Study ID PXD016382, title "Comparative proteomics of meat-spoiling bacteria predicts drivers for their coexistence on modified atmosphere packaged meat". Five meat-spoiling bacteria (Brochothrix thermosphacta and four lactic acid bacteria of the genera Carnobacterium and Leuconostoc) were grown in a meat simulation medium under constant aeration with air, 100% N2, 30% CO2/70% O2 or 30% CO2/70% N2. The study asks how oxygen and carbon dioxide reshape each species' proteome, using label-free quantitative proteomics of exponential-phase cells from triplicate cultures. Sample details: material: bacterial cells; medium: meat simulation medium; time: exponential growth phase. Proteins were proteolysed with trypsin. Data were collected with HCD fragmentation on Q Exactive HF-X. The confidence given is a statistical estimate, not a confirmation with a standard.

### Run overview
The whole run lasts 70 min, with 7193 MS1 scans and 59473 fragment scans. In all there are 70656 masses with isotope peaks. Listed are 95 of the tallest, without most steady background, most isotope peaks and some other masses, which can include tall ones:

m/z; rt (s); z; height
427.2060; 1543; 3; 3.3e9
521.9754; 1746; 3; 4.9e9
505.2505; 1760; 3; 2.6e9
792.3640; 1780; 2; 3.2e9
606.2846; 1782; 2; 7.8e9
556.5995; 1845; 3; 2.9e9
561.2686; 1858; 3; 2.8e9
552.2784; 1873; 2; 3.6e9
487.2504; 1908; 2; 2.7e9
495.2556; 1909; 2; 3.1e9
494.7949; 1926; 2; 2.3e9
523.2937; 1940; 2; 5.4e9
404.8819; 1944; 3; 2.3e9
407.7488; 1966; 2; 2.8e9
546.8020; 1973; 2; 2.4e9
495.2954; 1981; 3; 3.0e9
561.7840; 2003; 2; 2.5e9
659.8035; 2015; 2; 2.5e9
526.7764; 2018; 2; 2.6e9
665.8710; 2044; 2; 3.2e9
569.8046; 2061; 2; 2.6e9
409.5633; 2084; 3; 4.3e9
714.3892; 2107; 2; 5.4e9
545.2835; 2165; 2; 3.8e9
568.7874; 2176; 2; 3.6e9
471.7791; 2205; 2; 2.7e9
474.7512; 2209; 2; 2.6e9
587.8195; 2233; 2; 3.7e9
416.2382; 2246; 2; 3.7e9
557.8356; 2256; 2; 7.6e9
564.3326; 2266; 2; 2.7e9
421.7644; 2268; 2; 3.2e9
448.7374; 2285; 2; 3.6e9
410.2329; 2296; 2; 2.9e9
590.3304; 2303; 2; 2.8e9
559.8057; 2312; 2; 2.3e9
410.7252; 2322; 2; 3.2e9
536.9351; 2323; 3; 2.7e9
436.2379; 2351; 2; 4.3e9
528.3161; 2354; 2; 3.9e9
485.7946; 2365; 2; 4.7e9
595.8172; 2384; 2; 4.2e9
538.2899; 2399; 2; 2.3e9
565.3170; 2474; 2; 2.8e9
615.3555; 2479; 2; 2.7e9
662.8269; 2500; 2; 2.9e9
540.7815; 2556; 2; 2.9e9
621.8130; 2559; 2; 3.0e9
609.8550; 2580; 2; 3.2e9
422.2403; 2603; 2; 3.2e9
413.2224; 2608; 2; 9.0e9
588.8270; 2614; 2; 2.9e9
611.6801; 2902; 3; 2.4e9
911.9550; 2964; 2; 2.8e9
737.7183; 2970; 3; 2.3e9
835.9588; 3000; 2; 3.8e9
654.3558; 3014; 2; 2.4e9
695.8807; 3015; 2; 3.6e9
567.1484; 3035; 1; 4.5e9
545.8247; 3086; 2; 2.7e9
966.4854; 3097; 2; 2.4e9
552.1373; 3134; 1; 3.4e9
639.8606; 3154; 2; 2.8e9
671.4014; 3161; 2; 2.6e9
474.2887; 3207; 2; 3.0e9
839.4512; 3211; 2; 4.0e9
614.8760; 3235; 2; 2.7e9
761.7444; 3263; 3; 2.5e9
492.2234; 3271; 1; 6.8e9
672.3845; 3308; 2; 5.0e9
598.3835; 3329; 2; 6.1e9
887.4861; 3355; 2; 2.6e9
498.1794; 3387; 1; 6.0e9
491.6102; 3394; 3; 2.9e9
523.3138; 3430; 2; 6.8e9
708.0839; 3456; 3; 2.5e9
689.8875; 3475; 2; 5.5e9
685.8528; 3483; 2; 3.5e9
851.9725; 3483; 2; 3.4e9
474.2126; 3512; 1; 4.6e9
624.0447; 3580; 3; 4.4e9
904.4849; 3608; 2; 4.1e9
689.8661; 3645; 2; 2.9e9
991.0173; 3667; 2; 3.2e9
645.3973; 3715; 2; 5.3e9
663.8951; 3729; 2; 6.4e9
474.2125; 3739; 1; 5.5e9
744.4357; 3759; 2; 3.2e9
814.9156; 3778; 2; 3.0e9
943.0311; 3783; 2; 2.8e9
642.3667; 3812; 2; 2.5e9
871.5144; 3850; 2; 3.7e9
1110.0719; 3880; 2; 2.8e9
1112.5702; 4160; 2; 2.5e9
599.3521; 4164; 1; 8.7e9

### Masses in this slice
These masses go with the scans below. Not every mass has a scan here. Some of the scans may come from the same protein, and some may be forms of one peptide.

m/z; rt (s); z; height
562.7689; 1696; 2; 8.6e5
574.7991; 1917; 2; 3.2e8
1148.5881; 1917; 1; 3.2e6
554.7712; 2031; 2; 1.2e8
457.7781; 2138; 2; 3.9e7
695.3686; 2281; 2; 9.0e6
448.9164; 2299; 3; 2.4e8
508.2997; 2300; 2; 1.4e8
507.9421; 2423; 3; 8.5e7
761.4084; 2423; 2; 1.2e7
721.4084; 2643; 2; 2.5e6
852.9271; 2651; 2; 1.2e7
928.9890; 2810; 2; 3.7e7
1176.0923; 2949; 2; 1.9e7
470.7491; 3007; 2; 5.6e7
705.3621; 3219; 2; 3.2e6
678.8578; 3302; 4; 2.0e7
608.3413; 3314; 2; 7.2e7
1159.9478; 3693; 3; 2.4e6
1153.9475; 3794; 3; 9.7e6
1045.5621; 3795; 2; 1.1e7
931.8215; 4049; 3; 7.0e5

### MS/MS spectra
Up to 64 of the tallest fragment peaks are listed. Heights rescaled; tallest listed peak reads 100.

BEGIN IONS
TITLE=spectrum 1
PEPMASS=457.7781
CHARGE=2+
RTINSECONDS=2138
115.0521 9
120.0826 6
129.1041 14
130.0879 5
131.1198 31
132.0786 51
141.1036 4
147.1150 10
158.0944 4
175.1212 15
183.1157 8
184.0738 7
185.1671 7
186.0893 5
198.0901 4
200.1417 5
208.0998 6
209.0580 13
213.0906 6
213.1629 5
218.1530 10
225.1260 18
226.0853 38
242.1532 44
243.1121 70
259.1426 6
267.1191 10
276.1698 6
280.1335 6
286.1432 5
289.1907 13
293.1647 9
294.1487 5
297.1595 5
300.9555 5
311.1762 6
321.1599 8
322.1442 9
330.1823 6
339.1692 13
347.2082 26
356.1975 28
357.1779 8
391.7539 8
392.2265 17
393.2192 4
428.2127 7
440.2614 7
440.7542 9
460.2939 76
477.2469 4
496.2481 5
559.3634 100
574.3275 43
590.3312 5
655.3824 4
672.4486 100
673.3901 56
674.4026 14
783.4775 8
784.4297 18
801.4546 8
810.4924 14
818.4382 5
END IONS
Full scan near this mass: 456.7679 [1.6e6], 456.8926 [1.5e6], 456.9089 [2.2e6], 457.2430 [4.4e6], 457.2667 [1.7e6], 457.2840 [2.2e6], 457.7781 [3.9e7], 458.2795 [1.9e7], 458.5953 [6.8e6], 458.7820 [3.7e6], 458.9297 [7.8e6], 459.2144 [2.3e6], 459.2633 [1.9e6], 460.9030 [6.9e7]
Possible identities:
1. NQLVIATR (90%)
From: Multifunctional fusion protein (rph, A0A7Z8G3C2)
Peak assignments: y5+ at 559.3634; y6+ at 672.4486; y4+ at 460.2939; b2+ at 243.1121; internal QL at 242.1532; b2-NH3+ at 226.0853; b3+ at 356.1975; y3+ at 347.2082; y1+ at 175.1212; b3-NH3+ at 339.1692; y7-NH3+ at 783.4775; y7-H2O++ at 391.7539; internal LV-CO at 185.1671; y2+ at 276.1698; y2-NH3+ at 259.1426; y3-NH3+ at 330.1823; internal LV at 213.1629; y1-NH3+ at 158.0944

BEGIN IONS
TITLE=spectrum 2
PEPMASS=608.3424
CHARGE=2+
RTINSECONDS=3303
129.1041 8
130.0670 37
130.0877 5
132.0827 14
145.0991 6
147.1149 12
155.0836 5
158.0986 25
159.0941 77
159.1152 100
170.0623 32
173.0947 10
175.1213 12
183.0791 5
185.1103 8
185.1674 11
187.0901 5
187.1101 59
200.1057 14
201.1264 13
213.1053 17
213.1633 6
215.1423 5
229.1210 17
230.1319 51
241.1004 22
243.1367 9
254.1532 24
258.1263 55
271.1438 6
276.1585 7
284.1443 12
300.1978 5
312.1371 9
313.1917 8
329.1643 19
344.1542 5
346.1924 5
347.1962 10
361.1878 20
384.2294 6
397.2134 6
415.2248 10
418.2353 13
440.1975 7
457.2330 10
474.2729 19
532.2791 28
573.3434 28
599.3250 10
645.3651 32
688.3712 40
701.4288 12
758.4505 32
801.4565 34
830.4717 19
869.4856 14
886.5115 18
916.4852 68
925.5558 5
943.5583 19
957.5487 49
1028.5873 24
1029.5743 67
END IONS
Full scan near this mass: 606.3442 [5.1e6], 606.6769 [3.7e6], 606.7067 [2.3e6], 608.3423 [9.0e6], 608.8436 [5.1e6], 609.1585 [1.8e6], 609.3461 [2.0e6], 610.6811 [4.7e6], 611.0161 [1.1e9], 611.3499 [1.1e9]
Possible identities:
1. SVIDLDVLGER (99%)
From: Multifunctional fusion protein (rph, A0A7Z8G3C2)
Peak assignments: a2+ at 159.1152; y8+ at 916.4852; y9+ at 1029.5743; b2+ at 187.1101; y6+ at 688.3712; y7+ at 801.4565; y5+ at 573.3434; y3+ at 361.1878; y4+ at 474.2729; y1+ at 175.1213; internal IDLD at 457.2330; b4+ at 415.2248; b4-H2O+ at 397.2134; b3+ at 300.1978

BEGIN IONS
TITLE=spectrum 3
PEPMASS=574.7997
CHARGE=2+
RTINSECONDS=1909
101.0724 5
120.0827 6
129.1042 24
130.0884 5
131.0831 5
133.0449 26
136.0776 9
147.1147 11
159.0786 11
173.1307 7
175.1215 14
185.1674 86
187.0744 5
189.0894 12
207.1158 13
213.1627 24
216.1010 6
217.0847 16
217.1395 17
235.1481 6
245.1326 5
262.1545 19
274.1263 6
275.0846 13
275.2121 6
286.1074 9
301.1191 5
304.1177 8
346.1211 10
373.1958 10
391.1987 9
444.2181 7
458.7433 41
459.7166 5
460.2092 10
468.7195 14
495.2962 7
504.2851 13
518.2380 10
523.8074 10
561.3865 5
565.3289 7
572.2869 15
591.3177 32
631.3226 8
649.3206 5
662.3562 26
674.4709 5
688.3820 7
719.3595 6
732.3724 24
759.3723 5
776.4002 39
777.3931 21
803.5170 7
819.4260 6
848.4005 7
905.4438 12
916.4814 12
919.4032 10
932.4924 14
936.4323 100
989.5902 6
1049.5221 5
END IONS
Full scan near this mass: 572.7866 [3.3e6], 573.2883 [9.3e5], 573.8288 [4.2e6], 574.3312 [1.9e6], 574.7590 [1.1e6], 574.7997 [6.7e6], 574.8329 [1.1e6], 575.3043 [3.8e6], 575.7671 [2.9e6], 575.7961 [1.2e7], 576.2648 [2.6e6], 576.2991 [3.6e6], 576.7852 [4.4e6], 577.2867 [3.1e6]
Possible identities:
1. VIC(+57.02)NASLESR (99%)
From: Multifunctional fusion protein (rph, A0A7Z8G3C2)
Peak assignments: y8+ at 936.4323; a2+ at 185.1674; y7+ at 776.4002; y5+ at 591.3177; C(cam) immonium at 133.0449; y6+ at 662.3562; b2+ at 213.1627; y2+ at 262.1545; internal ES at 217.0847; y1+ at 175.1215; y8++ at 468.7195; y4+ at 504.2851; internal C(+57.02)N at 275.0846; internal ES-CO at 189.0894; internal AS at 159.0786; b3+ at 373.1958; internal C(+57.02)NA at 346.1211; y8-NH3++ at 460.2092; y8-NH3+ at 919.4032; y3+ at 391.1987; internal IC(+57.02) at 274.1263; y7-NH3+ at 759.3723; y9+ at 1049.5221; y8-H2O++ at 459.7166; internal AS-CO at 131.0831

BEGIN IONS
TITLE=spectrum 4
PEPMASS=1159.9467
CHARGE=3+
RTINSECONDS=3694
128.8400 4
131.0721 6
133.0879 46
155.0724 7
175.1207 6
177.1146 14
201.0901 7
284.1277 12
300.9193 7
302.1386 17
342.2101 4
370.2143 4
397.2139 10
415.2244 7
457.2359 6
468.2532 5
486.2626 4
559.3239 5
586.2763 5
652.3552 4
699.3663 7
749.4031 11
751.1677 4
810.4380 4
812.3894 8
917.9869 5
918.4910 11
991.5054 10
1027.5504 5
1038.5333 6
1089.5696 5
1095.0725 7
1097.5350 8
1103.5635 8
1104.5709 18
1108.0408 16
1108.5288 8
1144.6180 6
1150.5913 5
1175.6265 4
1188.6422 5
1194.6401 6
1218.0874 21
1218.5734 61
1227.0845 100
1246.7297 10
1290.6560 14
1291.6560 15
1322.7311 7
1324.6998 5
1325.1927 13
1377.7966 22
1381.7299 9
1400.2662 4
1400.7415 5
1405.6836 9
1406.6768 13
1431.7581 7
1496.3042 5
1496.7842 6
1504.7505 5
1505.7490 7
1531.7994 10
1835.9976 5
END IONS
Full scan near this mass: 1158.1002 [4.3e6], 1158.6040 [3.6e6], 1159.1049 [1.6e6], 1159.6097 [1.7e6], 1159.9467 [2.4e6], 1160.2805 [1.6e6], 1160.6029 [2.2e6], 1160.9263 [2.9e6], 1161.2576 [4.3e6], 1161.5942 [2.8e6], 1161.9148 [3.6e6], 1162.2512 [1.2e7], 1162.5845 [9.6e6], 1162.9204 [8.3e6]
Possible identities:
1. AETIAQTLNM(+15.99)VVLADDSGLKVDALGGQPGVYSAR selected as M+2 (60%)
2. AETIAQTLN(+0.98)M(+15.99)VVLADDSGLKVDALGGQPGVYSAR selected as M+1 (25%)
From: Multifunctional fusion protein (rph, A0A7Z8G3C2)
Peak assignments (best match): b3+ at 302.1386; b26-NH3++ at 1291.6560; y13+ at 1290.6560; y26++ iso1 at 1325.1927; b3-H2O+ at 284.1277; y7+ at 749.4031; b4-H2O+ at 397.2139; y10+ at 991.5054; y28++ at 1431.7581; y22++ at 1095.0725; b2+ at 201.0901; b4+ at 415.2244; y21++ at 1038.5333; y1+ at 175.1207; y23++ at 1144.6180; y26++ at 1324.6998; b13+ at 1400.7415; b5-H2O+ at 468.2532; y6+ at 652.3552; b8-H2O+ at 810.4380; b5+ at 486.2626; y12+ at 1175.6265

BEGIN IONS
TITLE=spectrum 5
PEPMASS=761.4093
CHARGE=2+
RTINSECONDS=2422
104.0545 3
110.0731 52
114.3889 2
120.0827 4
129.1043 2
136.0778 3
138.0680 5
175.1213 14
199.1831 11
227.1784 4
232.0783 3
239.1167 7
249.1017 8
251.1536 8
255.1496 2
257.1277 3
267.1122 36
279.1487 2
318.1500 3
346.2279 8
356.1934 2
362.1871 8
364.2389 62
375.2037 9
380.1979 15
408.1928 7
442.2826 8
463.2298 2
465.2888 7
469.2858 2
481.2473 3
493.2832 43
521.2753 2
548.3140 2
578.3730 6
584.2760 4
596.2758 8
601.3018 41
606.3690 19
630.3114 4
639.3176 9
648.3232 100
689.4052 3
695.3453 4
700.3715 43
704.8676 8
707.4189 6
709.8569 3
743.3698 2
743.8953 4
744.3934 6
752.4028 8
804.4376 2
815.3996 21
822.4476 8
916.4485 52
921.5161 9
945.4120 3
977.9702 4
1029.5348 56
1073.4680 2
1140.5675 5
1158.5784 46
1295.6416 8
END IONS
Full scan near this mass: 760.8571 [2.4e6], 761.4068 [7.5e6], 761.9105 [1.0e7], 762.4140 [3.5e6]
Possible identities:
1. LLHELTDVPEAER (99%)
From: Multifunctional fusion protein (rph, A0A7Z8G3C2)
Peak assignments: y11++ at 648.3232; b3+ at 364.2389; y9+ at 1029.5348; H immonium at 110.0731; y8+ at 916.4485; y10+ at 1158.5784; b4+ at 493.2832; y6+ at 700.3715; y5+ at 601.3018; internal HE at 267.1122; y7+ at 815.3996; b5+ at 606.3690; internal LHE at 380.1979; y1+ at 175.1213; a2+ at 199.1831; b8+ at 921.5161; y3+ at 375.2037; y11-H2O++ at 639.3176; b3-H2O+ at 346.2279; y12++ at 704.8676; b7+ at 822.4476; internal LHE-H2O at 362.1871; prec-H2O++ at 752.4028; internal LH at 251.1536; internal HE-H2O at 249.1017; y11+ at 1295.6416; a4+ at 465.2888; internal HE-CO at 239.1167; a5+ at 578.3730; b6+ at 707.4189; y10-H2O+ at 1140.5675; y5-NH3+ at 584.2760; b2+ at 227.1784; b6-H2O+ at 689.4052; internal HELT at 481.2473; b7-H2O+ at 804.4376

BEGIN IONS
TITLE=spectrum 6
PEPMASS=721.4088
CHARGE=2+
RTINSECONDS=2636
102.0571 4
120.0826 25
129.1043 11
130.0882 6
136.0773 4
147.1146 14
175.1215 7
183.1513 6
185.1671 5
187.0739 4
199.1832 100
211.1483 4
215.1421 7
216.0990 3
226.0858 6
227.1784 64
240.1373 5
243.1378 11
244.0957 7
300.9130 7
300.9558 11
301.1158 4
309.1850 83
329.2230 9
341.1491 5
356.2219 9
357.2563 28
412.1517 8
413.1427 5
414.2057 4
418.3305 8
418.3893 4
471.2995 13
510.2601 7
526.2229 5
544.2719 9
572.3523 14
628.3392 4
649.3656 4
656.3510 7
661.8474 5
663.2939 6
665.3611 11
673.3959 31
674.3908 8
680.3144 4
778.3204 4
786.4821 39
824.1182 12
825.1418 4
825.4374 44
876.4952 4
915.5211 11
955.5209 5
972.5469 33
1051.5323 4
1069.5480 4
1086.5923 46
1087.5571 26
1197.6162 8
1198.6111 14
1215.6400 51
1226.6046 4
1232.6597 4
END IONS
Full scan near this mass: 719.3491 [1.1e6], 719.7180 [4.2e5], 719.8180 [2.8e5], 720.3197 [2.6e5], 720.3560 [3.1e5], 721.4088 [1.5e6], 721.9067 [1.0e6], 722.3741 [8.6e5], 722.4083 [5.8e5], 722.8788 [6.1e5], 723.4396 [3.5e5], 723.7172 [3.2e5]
Possible identities:
1. LLENGELTTNPIK (99%)
From: Multifunctional fusion protein (rph, A0A7Z8G3C2)
Peak assignments: a2+ at 199.1832; b2+ at 227.1784; y11+ at 1215.6400; y10+ at 1086.5923; y7+ at 786.4821; y9+ at 972.5469; y6+ at 673.3959; y3+ at 357.2563; y1+ at 147.1146; y11-NH3+ at 1198.6111; y5+ at 572.3523; y4+ at 471.2995; y8+ at 915.5211; internal LE at 243.1378; y1-H2O+ at 129.1043; b3+ at 356.2219; y11-H2O+ at 1197.6162; b5-NH3+ at 510.2601; internal LT at 215.1421; internal EN at 244.0957; y12-NH3++ at 656.3510; internal PI-CO at 183.1513; internal EN-H2O at 226.0858; y1-NH3+ at 130.0882; y9-NH3+ at 955.5209; internal PI at 211.1483; internal GE at 187.0739; E immonium at 102.0571; internal ENG at 301.1158; internal LENG at 414.2057; internal TN at 216.0990

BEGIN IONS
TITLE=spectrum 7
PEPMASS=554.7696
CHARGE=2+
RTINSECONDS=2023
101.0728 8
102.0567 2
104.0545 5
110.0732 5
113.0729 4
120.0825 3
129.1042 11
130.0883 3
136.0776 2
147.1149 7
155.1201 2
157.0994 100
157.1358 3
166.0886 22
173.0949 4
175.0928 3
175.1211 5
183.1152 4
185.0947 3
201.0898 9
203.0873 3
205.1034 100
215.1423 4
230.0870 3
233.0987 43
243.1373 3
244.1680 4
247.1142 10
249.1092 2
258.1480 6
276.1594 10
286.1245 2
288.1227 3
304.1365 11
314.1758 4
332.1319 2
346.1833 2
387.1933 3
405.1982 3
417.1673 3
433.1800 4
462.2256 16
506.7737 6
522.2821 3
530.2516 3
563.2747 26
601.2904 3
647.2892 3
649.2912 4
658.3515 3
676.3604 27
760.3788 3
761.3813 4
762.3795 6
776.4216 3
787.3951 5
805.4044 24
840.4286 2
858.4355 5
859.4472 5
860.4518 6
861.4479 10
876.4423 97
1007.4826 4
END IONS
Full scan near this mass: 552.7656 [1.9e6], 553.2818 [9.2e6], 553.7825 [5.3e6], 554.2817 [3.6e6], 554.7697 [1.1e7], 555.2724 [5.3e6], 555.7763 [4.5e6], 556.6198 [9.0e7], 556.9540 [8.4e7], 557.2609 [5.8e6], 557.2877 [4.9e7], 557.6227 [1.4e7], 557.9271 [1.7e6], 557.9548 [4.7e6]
Possible identities:
1. TMAELTGEEK (99%)
From: Multifunctional fusion protein (rph, A0A7Z8G3C2)
Peak assignments: a2+ at 205.1034; y8+ at 876.4423; b2+ at 233.0987; y6+ at 676.3604; y5+ at 563.2747; y7+ at 805.4044; y4+ at 462.2256; b3+ at 304.1365; y1-H2O+ at 129.1042; y2+ at 276.1594; internal AE at 201.0898; y1+ at 147.1149; y2-H2O+ at 258.1480; M immonium at 104.0545; y8-H2O+ at 858.4355; y7-H2O+ at 787.3951; internal LT at 215.1423; internal AE-CO at 173.0949; b4+ at 433.1800; internal AEL at 314.1758; y9+ at 1007.4826; internal EL at 243.1373; y1-NH3+ at 130.0883; internal MA at 203.0873; internal TGEE at 417.1673; internal MA-CO at 175.0928; internal TGE at 288.1227; y3-H2O+ at 387.1933; y6-H2O+ at 658.3515; b3-H2O+ at 286.1245; internal MAE at 332.1319; E immonium at 102.0567
Probably mixed in: VM(+15.99)VIC(+57.02)ENPK/2 at m/z 553.28, with y2+ at 244.1680; b2+ at 247.1142; b3+ at 346.1833; y5+ at 647.2892; y6+ at 760.3788; y7+ at 859.4472

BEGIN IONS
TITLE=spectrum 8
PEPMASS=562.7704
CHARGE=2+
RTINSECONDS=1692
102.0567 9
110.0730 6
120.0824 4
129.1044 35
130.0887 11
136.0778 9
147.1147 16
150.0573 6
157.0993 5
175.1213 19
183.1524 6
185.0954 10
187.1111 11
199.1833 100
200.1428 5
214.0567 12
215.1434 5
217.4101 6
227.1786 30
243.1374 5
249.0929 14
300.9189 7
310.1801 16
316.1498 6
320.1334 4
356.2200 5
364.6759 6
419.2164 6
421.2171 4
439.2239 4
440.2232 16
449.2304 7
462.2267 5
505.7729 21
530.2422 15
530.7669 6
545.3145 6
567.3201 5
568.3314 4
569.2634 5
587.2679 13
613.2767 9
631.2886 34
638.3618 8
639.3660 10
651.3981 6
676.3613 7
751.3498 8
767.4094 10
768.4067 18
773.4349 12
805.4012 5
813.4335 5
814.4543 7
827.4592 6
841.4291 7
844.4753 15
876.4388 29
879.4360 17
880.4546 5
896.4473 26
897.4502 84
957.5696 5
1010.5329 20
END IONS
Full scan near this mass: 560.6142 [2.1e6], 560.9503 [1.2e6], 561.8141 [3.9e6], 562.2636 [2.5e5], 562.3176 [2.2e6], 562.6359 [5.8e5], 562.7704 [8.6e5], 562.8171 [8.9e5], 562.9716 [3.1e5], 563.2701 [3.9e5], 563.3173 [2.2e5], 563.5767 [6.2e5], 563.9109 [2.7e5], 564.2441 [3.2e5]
Compared with scan 7, this peptide measures about 16.00 Da heavier. Shared peaks include scan 7's y1+, y4+, y6+, y7+ and y8+. Shifted by that mass: scan 7's b2+ to 249.0929, b3+ to 320.1334.
Possible identities:
1. TM(+15.99)AELTGEEK (90%)
From: Multifunctional fusion protein (rph, A0A7Z8G3C2)
Peak assignments: y1-H2O+ at 129.1044; y8+ at 876.4388; y1+ at 147.1147; b2+ at 249.0929; y1-NH3+ at 130.0887; b2-CH4SO+ at 185.0954; E immonium at 102.0567; y6+ at 676.3613; prec-CH4SO++ at 530.7669; y7+ at 805.4012; y4+ at 462.2267; b3+ at 320.1334
Probably mixed in: IIEEAKEYK/2 at m/z 561.81, with b2+ at 227.1786; y2+ at 310.1801; b3+ at 356.2200; y3+ at 439.2239; y4+ at 567.3201; y5+ at 638.3618; y7+ at 896.4473

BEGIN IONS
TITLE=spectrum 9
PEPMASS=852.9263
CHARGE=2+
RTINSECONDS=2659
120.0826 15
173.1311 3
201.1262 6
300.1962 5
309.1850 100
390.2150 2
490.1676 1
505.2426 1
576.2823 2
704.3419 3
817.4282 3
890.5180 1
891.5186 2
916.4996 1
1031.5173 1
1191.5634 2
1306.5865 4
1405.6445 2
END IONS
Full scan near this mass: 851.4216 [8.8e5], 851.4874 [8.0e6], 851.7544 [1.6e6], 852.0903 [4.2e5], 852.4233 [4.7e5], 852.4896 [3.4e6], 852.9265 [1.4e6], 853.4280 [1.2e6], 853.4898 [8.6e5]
Possible identities:
1. SIVVDC(+57.02)DVIQADGGTR (99%)
From: Multifunctional fusion protein (rph, A0A7Z8G3C2)
Peak assignments: b2+ at 201.1262; b3+ at 300.1962; y12+ at 1306.5865; y7+ at 704.3419; y8+ at 817.4282; a2+ at 173.1311; y13+ at 1405.6445; y4+ at 390.2150; y6+ at 576.2823; y11+ at 1191.5634; y9+ at 916.4996; y5+ at 505.2426; y10+ at 1031.5173; internal VDC(+57.02)D at 490.1676

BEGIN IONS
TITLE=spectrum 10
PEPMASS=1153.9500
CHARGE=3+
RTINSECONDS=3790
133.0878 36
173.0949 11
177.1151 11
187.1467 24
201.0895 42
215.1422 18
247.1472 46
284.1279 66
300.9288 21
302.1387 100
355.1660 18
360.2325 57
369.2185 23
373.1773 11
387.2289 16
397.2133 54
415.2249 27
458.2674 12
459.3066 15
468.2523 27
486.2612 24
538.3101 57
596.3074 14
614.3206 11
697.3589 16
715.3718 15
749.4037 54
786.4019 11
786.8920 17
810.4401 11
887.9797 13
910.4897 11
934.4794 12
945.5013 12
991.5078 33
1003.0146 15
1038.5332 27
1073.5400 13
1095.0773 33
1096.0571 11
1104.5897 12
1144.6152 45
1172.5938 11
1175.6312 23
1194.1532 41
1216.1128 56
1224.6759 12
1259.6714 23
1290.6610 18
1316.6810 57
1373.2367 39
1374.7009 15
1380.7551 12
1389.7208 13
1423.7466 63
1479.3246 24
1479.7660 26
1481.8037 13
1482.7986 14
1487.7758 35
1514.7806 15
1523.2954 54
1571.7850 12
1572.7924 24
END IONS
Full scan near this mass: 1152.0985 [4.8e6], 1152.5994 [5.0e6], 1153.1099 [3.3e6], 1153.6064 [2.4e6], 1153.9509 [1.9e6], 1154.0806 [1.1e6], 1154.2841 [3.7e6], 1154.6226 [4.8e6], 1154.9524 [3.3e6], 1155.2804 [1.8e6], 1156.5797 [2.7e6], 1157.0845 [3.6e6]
Possible identities:
1. AETIAQTLNMVVLADDSGLKVDALGGQPGVYSAR (99%)
From: Multifunctional fusion protein (rph, A0A7Z8G3C2)
Peak assignments: b3+ at 302.1387; b3-H2O+ at 284.1279; y28++ at 1423.7466; y26++ at 1316.6810; b4-H2O+ at 397.2133; y7+ at 749.4037; y30++ at 1523.2954; y23++ at 1144.6152; b2+ at 201.0895; y24++ at 1194.1532; y27++ at 1373.2367; y29++ at 1487.7758; y10+ at 991.5078; y22++ at 1095.0773; b5-H2O+ at 468.2523; y21++ at 1038.5332; b4+ at 415.2249; b5+ at 486.2612; internal TI-CO at 187.1467; y25++ at 1259.6714; y12+ at 1175.6312; y13+ at 1290.6610; internal TI at 215.1422; a4+ at 387.2289; b7-H2O+ at 697.3589; b7+ at 715.3718; y30-NH3++ at 1514.7806; y20++ at 1003.0146; b6-H2O+ at 596.3074; b30++ at 1482.7986; y14+ at 1389.7208; b10+ at 1073.5400; y18++ at 887.9797; y11+ at 1104.5897; y9+ at 934.4794; y19++ at 945.5013; a5+ at 458.2674; b8-H2O+ at 810.4401; b6+ at 614.3206; a2+ at 173.0949; b11+ at 1172.5938; internal DSGL at 373.1773

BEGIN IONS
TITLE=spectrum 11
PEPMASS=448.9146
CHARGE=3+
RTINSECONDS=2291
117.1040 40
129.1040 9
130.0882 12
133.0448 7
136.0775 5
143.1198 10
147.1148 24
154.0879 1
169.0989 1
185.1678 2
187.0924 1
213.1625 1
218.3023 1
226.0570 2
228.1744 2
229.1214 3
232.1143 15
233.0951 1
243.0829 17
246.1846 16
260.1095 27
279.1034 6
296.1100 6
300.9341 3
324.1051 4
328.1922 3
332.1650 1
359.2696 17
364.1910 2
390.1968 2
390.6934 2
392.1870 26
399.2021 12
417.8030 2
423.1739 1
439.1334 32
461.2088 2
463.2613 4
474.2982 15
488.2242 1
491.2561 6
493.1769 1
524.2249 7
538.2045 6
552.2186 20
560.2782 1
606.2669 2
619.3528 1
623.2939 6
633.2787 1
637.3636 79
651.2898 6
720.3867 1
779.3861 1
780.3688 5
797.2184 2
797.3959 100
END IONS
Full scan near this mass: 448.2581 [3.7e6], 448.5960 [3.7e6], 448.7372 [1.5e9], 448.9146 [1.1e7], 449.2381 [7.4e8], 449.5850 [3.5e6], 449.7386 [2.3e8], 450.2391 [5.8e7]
Possible identities: no peptide assigned

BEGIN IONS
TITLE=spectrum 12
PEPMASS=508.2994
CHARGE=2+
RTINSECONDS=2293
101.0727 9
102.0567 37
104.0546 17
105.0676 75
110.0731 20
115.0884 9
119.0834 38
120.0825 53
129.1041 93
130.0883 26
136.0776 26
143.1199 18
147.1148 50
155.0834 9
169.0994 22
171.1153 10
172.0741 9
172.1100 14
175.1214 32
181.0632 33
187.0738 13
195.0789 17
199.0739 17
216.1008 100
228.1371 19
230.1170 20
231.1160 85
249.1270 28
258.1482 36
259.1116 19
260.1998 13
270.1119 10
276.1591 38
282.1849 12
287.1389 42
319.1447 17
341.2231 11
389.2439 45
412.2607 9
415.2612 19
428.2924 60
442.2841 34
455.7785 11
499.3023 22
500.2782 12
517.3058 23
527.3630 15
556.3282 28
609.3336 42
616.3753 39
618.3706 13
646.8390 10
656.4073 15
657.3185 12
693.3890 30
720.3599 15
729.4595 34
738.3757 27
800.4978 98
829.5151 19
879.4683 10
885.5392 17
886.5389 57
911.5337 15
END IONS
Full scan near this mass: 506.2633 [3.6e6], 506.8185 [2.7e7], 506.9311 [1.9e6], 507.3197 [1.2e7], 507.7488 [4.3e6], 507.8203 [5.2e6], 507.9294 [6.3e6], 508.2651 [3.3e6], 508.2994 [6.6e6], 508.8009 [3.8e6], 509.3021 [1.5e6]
Possible identities:
1. SQALVQLEK (99%)
From: Multifunctional fusion protein (rph, A0A7Z8G3C2)
Peak assignments: b2+ at 216.1008; y7+ at 800.4978; y1-H2O+ at 129.1041; y1+ at 147.1148; y3+ at 389.2439; b3+ at 287.1389; y5+ at 616.3753; y2+ at 276.1591; E immonium at 102.0567; y2-H2O+ at 258.1482; y6+ at 729.4595; y1-NH3+ at 130.0883; y4+ at 517.3058; b2-NH3+ at 199.0739; y8-NH3+ at 911.5337; y4-NH3+ at 500.2782; internal LVQ at 341.2231; y8-H2O++ at 455.7785; b3-NH3+ at 270.1119; Q immonium at 101.0727; internal QALV at 412.2607

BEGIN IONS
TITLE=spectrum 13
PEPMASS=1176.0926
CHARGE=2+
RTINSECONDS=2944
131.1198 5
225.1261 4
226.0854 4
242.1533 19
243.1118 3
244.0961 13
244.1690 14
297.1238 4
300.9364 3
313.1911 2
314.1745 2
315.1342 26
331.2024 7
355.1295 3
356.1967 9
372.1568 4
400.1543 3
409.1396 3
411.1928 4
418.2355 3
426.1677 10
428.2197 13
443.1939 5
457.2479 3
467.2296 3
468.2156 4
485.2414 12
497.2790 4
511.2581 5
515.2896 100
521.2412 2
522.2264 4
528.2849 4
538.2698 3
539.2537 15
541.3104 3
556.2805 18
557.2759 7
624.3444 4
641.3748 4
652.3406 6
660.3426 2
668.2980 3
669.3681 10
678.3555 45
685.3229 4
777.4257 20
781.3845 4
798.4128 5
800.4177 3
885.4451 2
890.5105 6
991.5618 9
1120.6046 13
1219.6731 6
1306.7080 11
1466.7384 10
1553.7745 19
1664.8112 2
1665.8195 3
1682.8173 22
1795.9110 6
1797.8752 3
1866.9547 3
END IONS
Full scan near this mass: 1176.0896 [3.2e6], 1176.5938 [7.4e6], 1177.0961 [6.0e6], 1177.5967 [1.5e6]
Possible identities:
1. LQNEAIESC(+57.02)SVETIVYPSSPK (99%)
From: Multifunctional fusion protein (rph, A0A7Z8G3C2)
Peak assignments: y5+ at 515.2896; y6+ at 678.3555; internal NEA at 315.1342; y15+ at 1682.8173; y7+ at 777.4257; b2+ at 242.1533; y14+ at 1553.7745; b5+ at 556.2805; b5-NH3+ at 539.2537; y2+ at 244.1690; internal NE at 244.0961; y10+ at 1120.6046; internal NEAI at 428.2197; b4+ at 485.2414; y12+ at 1306.7080; b6+ at 669.3681; y13+ at 1466.7384; b3+ at 356.1967; y9+ at 991.5618; y3+ at 331.2024; y8+ at 890.5105; y16+ at 1795.9110; b6-NH3+ at 652.3406; y11+ at 1219.6731; internal QNEA at 443.1939; b7+ at 798.4128; internal NEA-H2O at 297.1238; internal QNE at 372.1568; b2-NH3+ at 225.1261; a5+ at 528.2849; a6+ at 641.3748; y5-H2O+ at 497.2790; internal NE-H2O at 226.0854; b7-NH3+ at 781.3845; b4-NH3+ at 468.2156; internal QN at 243.1118; y4+ at 418.2355; y17+ at 1866.9547; a4+ at 457.2479; y15-H2O+ iso1 at 1665.8195; b5-H2O+ at 538.2698; b4-H2O+ at 467.2296; y3-H2O+ at 313.1911; y6-H2O+ at 660.3426; y15-H2O+ at 1664.8112; b8+ at 885.4451; y3-NH3+ at 314.1745

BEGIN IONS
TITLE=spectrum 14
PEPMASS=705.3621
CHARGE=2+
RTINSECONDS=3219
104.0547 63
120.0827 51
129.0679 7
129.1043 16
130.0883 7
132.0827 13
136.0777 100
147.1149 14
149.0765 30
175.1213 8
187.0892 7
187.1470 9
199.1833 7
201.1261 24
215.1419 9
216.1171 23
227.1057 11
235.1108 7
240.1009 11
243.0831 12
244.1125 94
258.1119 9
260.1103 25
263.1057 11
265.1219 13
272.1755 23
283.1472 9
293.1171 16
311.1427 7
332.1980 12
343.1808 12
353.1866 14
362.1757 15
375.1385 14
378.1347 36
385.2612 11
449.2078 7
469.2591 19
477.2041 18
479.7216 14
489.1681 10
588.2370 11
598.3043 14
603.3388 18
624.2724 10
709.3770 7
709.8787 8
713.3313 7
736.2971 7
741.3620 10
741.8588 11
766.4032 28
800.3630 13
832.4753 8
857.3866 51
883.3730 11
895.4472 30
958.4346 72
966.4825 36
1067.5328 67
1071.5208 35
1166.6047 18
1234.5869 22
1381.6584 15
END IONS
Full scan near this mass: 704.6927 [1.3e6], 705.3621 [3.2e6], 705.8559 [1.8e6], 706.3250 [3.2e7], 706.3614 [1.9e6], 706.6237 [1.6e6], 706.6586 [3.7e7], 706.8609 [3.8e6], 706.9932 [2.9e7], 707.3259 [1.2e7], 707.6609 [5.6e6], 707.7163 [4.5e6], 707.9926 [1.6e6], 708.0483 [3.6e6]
Possible identities:
1. GWVTAEYSMLPR (90%)
From: Multifunctional fusion protein (rph, A0A7Z8G3C2)
Peak assignments: Y immonium at 136.0777; b2+ at 244.1125; y9+ at 1067.5328; M immonium at 104.0547; y8+ at 966.4825; y7+ at 895.4472; y6+ at 766.4032; internal VT at 201.1261; a2+ at 216.1171; y2+ at 272.1755; y10+ at 1166.6047; y5+ at 603.3388; internal EY at 293.1171; internal EY-CO at 265.1219; b3+ at 343.1808; y3+ at 385.2612; y1+ at 175.1213
Probably mixed in: MQDFDVFYLTGSDEHGQK/3 at m/z 706.32, with y1+ at 147.1149; b2+ at 260.1103; y3+ at 332.1980; b3+ at 375.1385; y4+ at 469.2591; y5+ at 598.3043; y6+ at 713.3313; y7+ at 800.3630; y8+ at 857.3866; b7+ at 883.3730; y9+ at 958.4346; y10+ at 1071.5208; y11+ at 1234.5869; y12+ at 1381.6584

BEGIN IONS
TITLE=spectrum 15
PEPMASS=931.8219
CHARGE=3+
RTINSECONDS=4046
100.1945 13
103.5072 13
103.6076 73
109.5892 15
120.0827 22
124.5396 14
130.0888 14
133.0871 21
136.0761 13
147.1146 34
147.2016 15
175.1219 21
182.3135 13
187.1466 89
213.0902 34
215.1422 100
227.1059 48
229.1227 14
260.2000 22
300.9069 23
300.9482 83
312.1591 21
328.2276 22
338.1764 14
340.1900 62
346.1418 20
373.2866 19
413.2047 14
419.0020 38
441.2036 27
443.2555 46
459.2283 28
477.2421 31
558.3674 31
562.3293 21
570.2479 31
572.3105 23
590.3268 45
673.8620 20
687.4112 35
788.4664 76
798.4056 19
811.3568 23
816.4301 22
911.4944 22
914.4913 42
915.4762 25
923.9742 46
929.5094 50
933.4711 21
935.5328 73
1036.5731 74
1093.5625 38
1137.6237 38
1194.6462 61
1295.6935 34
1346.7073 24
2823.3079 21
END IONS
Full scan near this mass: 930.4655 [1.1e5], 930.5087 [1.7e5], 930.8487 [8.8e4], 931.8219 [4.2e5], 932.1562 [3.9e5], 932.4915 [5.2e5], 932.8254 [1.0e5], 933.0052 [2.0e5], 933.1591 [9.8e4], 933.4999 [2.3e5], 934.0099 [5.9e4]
Possible identities:
1. TLLDFPEIPDVEETGTTFTENALLK (99%)
From: Multifunctional fusion protein (rph, A0A7Z8G3C2)
Peak assignments: b2+ at 215.1422; y3++ at 187.1466; y7+ at 788.4664; y9+ at 1036.5731; y8+ at 935.5328; internal PEI at 340.1900; y11+ at 1194.6462; b8+ at 929.5094; internal PE at 227.1059; b4+ at 443.2555; y17-H2O++ at 923.9742; b5+ at 590.3268; y20-H2O++ at 1093.5625; y10+ at 1137.6237; y6+ at 687.4112; y1+ at 147.1146; internal PD at 213.0902; y12+ at 1295.6935; internal PDVEE at 570.2479; y5+ at 558.3674; internal PDVE at 441.2036; y24++ at 1346.7073; b5-H2O+ at 572.3105; b3+ at 328.2276; b8-H2O+ at 911.4944; y2+ at 260.2000; F immonium at 120.0827; b7+ at 816.4301; internal PDV at 312.1591; a5+ at 562.3293; b7-H2O+ at 798.4056; y3+ at 373.2866; internal LD at 229.1227; y1-NH3+ at 130.0888

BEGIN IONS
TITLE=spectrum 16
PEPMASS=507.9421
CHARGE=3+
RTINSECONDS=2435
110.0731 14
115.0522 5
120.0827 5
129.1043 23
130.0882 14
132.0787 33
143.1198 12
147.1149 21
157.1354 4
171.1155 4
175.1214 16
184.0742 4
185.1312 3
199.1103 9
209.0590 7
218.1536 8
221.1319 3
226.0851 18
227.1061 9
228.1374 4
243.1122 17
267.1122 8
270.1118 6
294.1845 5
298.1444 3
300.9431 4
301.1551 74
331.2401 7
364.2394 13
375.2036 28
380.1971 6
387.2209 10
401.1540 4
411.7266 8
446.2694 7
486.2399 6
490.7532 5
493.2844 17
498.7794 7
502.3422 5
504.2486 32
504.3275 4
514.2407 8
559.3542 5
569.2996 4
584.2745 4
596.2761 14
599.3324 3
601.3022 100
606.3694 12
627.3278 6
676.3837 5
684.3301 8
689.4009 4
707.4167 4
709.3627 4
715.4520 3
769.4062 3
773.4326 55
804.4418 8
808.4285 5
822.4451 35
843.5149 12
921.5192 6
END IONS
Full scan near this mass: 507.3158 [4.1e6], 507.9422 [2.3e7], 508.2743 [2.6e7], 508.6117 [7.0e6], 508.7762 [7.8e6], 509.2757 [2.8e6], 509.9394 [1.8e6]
The same neutral mass as scan 5, in a different charge state and at about the same time. Recurring here: scan 5's b4+, b5+, b6+, b7+, b8+, y1+, y3+ and y5+.
Possible identities:
1. LLHELTDVPEAER (99%)
From: Multifunctional fusion protein (rph, A0A7Z8G3C2)
Peak assignments: y5+ at 601.3022; y5++ at 301.1551; b7+ at 822.4451; y4+ at 504.2486; y3+ at 375.2036; b4+ at 493.2844; y1+ at 175.1214; H immonium at 110.0731; b3+ at 364.2394; b5+ at 606.3694; internal PE-CO at 199.1103; internal PE at 227.1061; internal HE at 267.1122; b7++ at 411.7266; b7-H2O+ at 804.4418; y4-H2O+ at 486.2399; internal LHE at 380.1971; b8+ at 921.5192; b6-H2O+ at 689.4009; y5-NH3+ at 584.2745; b6+ at 707.4167; internal PEA at 298.1444
Probably mixed in: AVGANVILTR/2 at m/z 507.31, with b2+ at 171.1155; b3+ at 228.1374; y4+ at 502.3422; y6+ at 715.4520; y8+ at 843.5149

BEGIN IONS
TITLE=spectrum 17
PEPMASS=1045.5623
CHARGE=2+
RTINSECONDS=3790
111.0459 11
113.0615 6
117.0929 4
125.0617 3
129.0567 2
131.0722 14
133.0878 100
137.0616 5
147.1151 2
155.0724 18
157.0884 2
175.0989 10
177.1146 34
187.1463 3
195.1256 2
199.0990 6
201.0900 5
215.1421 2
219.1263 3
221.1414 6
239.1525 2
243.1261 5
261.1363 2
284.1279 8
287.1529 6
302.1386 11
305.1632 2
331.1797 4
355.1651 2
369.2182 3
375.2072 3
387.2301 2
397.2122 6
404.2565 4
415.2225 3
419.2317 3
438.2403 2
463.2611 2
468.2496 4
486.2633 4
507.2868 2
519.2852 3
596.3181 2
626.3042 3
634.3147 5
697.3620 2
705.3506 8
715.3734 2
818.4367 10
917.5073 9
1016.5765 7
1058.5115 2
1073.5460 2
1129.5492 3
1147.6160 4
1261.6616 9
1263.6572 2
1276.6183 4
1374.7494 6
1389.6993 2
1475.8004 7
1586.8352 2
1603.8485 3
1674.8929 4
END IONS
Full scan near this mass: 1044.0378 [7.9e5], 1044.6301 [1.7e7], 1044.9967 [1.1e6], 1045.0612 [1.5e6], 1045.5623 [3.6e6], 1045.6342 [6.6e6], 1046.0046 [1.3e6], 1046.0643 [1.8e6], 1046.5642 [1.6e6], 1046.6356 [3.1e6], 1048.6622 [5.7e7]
Possible identities:
1. AETIAQTLNMVVLADDSGLK selected as M+1 (99%)
From: Multifunctional fusion protein (rph, A0A7Z8G3C2)
Peak assignments: b3+ at 302.1386; y8+ at 818.4367; y9+ at 917.5073; y12+ at 1261.6616; b3-H2O+ at 284.1279; y7+ at 705.3506; y14+ at 1475.8004; y10+ at 1016.5765; b4-H2O+ at 397.2122; y13+ at 1374.7494; y6+ at 634.3147; b2+ at 201.0900; y11+ at 1147.6160; b5+ at 486.2633; y16+ at 1674.8929; b5-H2O+ at 468.2496; y4+ at 404.2565; y15+ at 1603.8485; b4+ at 415.2225; y5+ at 519.2852; b7-H2O+ at 697.3620; b6-H2O+ at 596.3181; y15-NH3+ at 1586.8352; b7+ at 715.3734; y1+ at 147.1151; b10+ at 1073.5460; y4-NH3+ at 387.2301

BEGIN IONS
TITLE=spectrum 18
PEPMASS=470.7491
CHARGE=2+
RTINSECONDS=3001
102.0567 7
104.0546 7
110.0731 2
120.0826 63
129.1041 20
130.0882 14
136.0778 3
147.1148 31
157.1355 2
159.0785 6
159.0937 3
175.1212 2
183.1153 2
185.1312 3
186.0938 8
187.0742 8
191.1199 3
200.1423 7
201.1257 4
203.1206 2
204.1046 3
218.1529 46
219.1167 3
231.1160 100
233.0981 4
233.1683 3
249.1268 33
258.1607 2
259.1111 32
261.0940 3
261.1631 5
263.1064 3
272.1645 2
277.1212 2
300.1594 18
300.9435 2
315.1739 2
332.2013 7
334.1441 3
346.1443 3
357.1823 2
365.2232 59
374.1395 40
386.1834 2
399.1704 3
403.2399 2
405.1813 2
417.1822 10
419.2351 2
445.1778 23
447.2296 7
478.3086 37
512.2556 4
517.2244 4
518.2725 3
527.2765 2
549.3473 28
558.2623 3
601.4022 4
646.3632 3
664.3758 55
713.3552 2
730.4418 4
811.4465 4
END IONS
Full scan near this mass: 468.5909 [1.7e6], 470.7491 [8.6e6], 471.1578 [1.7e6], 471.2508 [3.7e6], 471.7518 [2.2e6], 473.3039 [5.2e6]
Possible identities:
1. EFDALFAK (99%)
From: Multifunctional fusion protein (rph, A0A7Z8G3C2)
Peak assignments: F immonium at 120.0826; y3+ at 365.2232; y6+ at 664.3758; y2+ at 218.1529; b3-H2O+ at 374.1395; y4+ at 478.3086; a2+ at 249.1268; b2-H2O+ at 259.1111; y1+ at 147.1148; y5+ at 549.3473; b4-H2O+ at 445.1778; y1-H2O+ at 129.1041; internal DAL at 300.1594; y1-NH3+ at 130.0882; internal DA at 187.0742; internal ALF at 332.2013; internal FDAL at 447.2296; a1+ at 102.0567; y2-H2O+ at 200.1423; internal DA-CO at 159.0785; internal LF at 261.1631; y2-NH3+ at 201.1257; y7+ at 811.4465; internal FDA at 334.1441; internal FD at 263.1064; internal FA-CO at 191.1199; internal LF-CO at 233.1683; b5-H2O+ at 558.2623; internal FA at 219.1167; y6-H2O+ at 646.3632; internal AL at 185.1312; b2+ at 277.1212; internal ALFA at 403.2399; internal AL-CO at 157.1355

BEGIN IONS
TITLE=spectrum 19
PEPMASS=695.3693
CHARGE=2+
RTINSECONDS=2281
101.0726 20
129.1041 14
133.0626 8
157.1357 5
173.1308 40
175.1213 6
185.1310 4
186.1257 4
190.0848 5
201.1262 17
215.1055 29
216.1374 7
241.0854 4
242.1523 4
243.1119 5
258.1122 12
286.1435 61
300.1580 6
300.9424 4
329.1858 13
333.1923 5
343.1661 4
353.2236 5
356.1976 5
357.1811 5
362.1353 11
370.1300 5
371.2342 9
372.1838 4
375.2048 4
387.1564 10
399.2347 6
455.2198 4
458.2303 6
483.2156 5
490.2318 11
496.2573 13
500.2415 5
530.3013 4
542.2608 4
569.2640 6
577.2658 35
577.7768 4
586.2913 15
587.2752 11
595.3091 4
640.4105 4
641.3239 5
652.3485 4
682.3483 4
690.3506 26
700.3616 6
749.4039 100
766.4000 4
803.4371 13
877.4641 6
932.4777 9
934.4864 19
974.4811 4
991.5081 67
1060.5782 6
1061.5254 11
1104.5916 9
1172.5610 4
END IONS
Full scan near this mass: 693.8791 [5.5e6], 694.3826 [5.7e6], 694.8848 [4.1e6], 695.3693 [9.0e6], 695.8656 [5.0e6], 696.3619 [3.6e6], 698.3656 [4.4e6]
Compared with scan 10, the neutral mass is about 2070.10 Da lighter. Recurring here: that scan's y7+, y9+, y10+ and y11+.
Possible identities:
1. VDALGGQPGVYSAR (99%)
From: Multifunctional fusion protein (rph, A0A7Z8G3C2)
Peak assignments: y7+ at 749.4039; y10+ at 991.5081; b3+ at 286.1435; b2+ at 215.1055; Q immonium at 101.0726; y9+ at 934.4864; y4+ at 496.2573; y11+ at 1104.5916; y8+ at 877.4641; internal DAL at 300.1580; y1+ at 175.1213; internal AL-CO at 157.1357; y3+ at 333.1923; internal GGQ at 243.1119; internal LGGQ at 356.1976; internal DALG at 357.1811; y10-NH3+ at 974.4811; y7++ at 375.2048; internal AL at 185.1310; internal ALG at 242.1523; y6+ at 652.3485

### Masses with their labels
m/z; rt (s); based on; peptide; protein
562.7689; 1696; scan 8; TM(+15.99)AELTGEEK; rph
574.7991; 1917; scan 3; VIC(+57.02)NASLESR; rph
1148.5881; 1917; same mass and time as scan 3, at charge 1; VIC(+57.02)NASLESR; rph
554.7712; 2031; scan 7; TMAELTGEEK; rph
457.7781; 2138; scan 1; NQLVIATR; rph
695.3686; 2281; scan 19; VDALGGQPGVYSAR; rph
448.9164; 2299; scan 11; unknown; -
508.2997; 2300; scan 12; SQALVQLEK; rph
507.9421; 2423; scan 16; LLHELTDVPEAER; rph
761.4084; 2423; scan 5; LLHELTDVPEAER; rph
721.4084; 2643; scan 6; LLENGELTTNPIK; rph
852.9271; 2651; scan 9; SIVVDC(+57.02)DVIQADGGTR; rph
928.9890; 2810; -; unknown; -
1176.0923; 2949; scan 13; LQNEAIESC(+57.02)SVETIVYPSSPK; rph
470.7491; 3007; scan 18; EFDALFAK; rph
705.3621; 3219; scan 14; GWVTAEYSMLPR; rph
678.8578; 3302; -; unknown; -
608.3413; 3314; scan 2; SVIDLDVLGER; rph
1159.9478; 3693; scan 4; AETIAQTLNM(+15.99)VVLADDSGLKVDALGGQPGVYSAR selected as M+2 (uncertain); rph
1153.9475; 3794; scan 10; AETIAQTLNMVVLADDSGLKVDALGGQPGVYSAR; rph
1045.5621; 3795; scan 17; AETIAQTLNMVVLADDSGLK selected as M+1; rph
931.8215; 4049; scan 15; TLLDFPEIPDVEETGTTFTENALLK; rph

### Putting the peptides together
- Scans 1, 2, 3, 4, 5, 6, 7, 8, 9, 10, 12, 13, 14, 15, 16, 17, 18 and 19: 15 peptides of Multifunctional fusion protein (rph, A0A7Z8G3C2). These scans cover residues 37-46, 57-68, 100-126, 144-156, 232-260, 267-274, 281-339, 354-366, 418-427 and 434-442 of its 450 residues.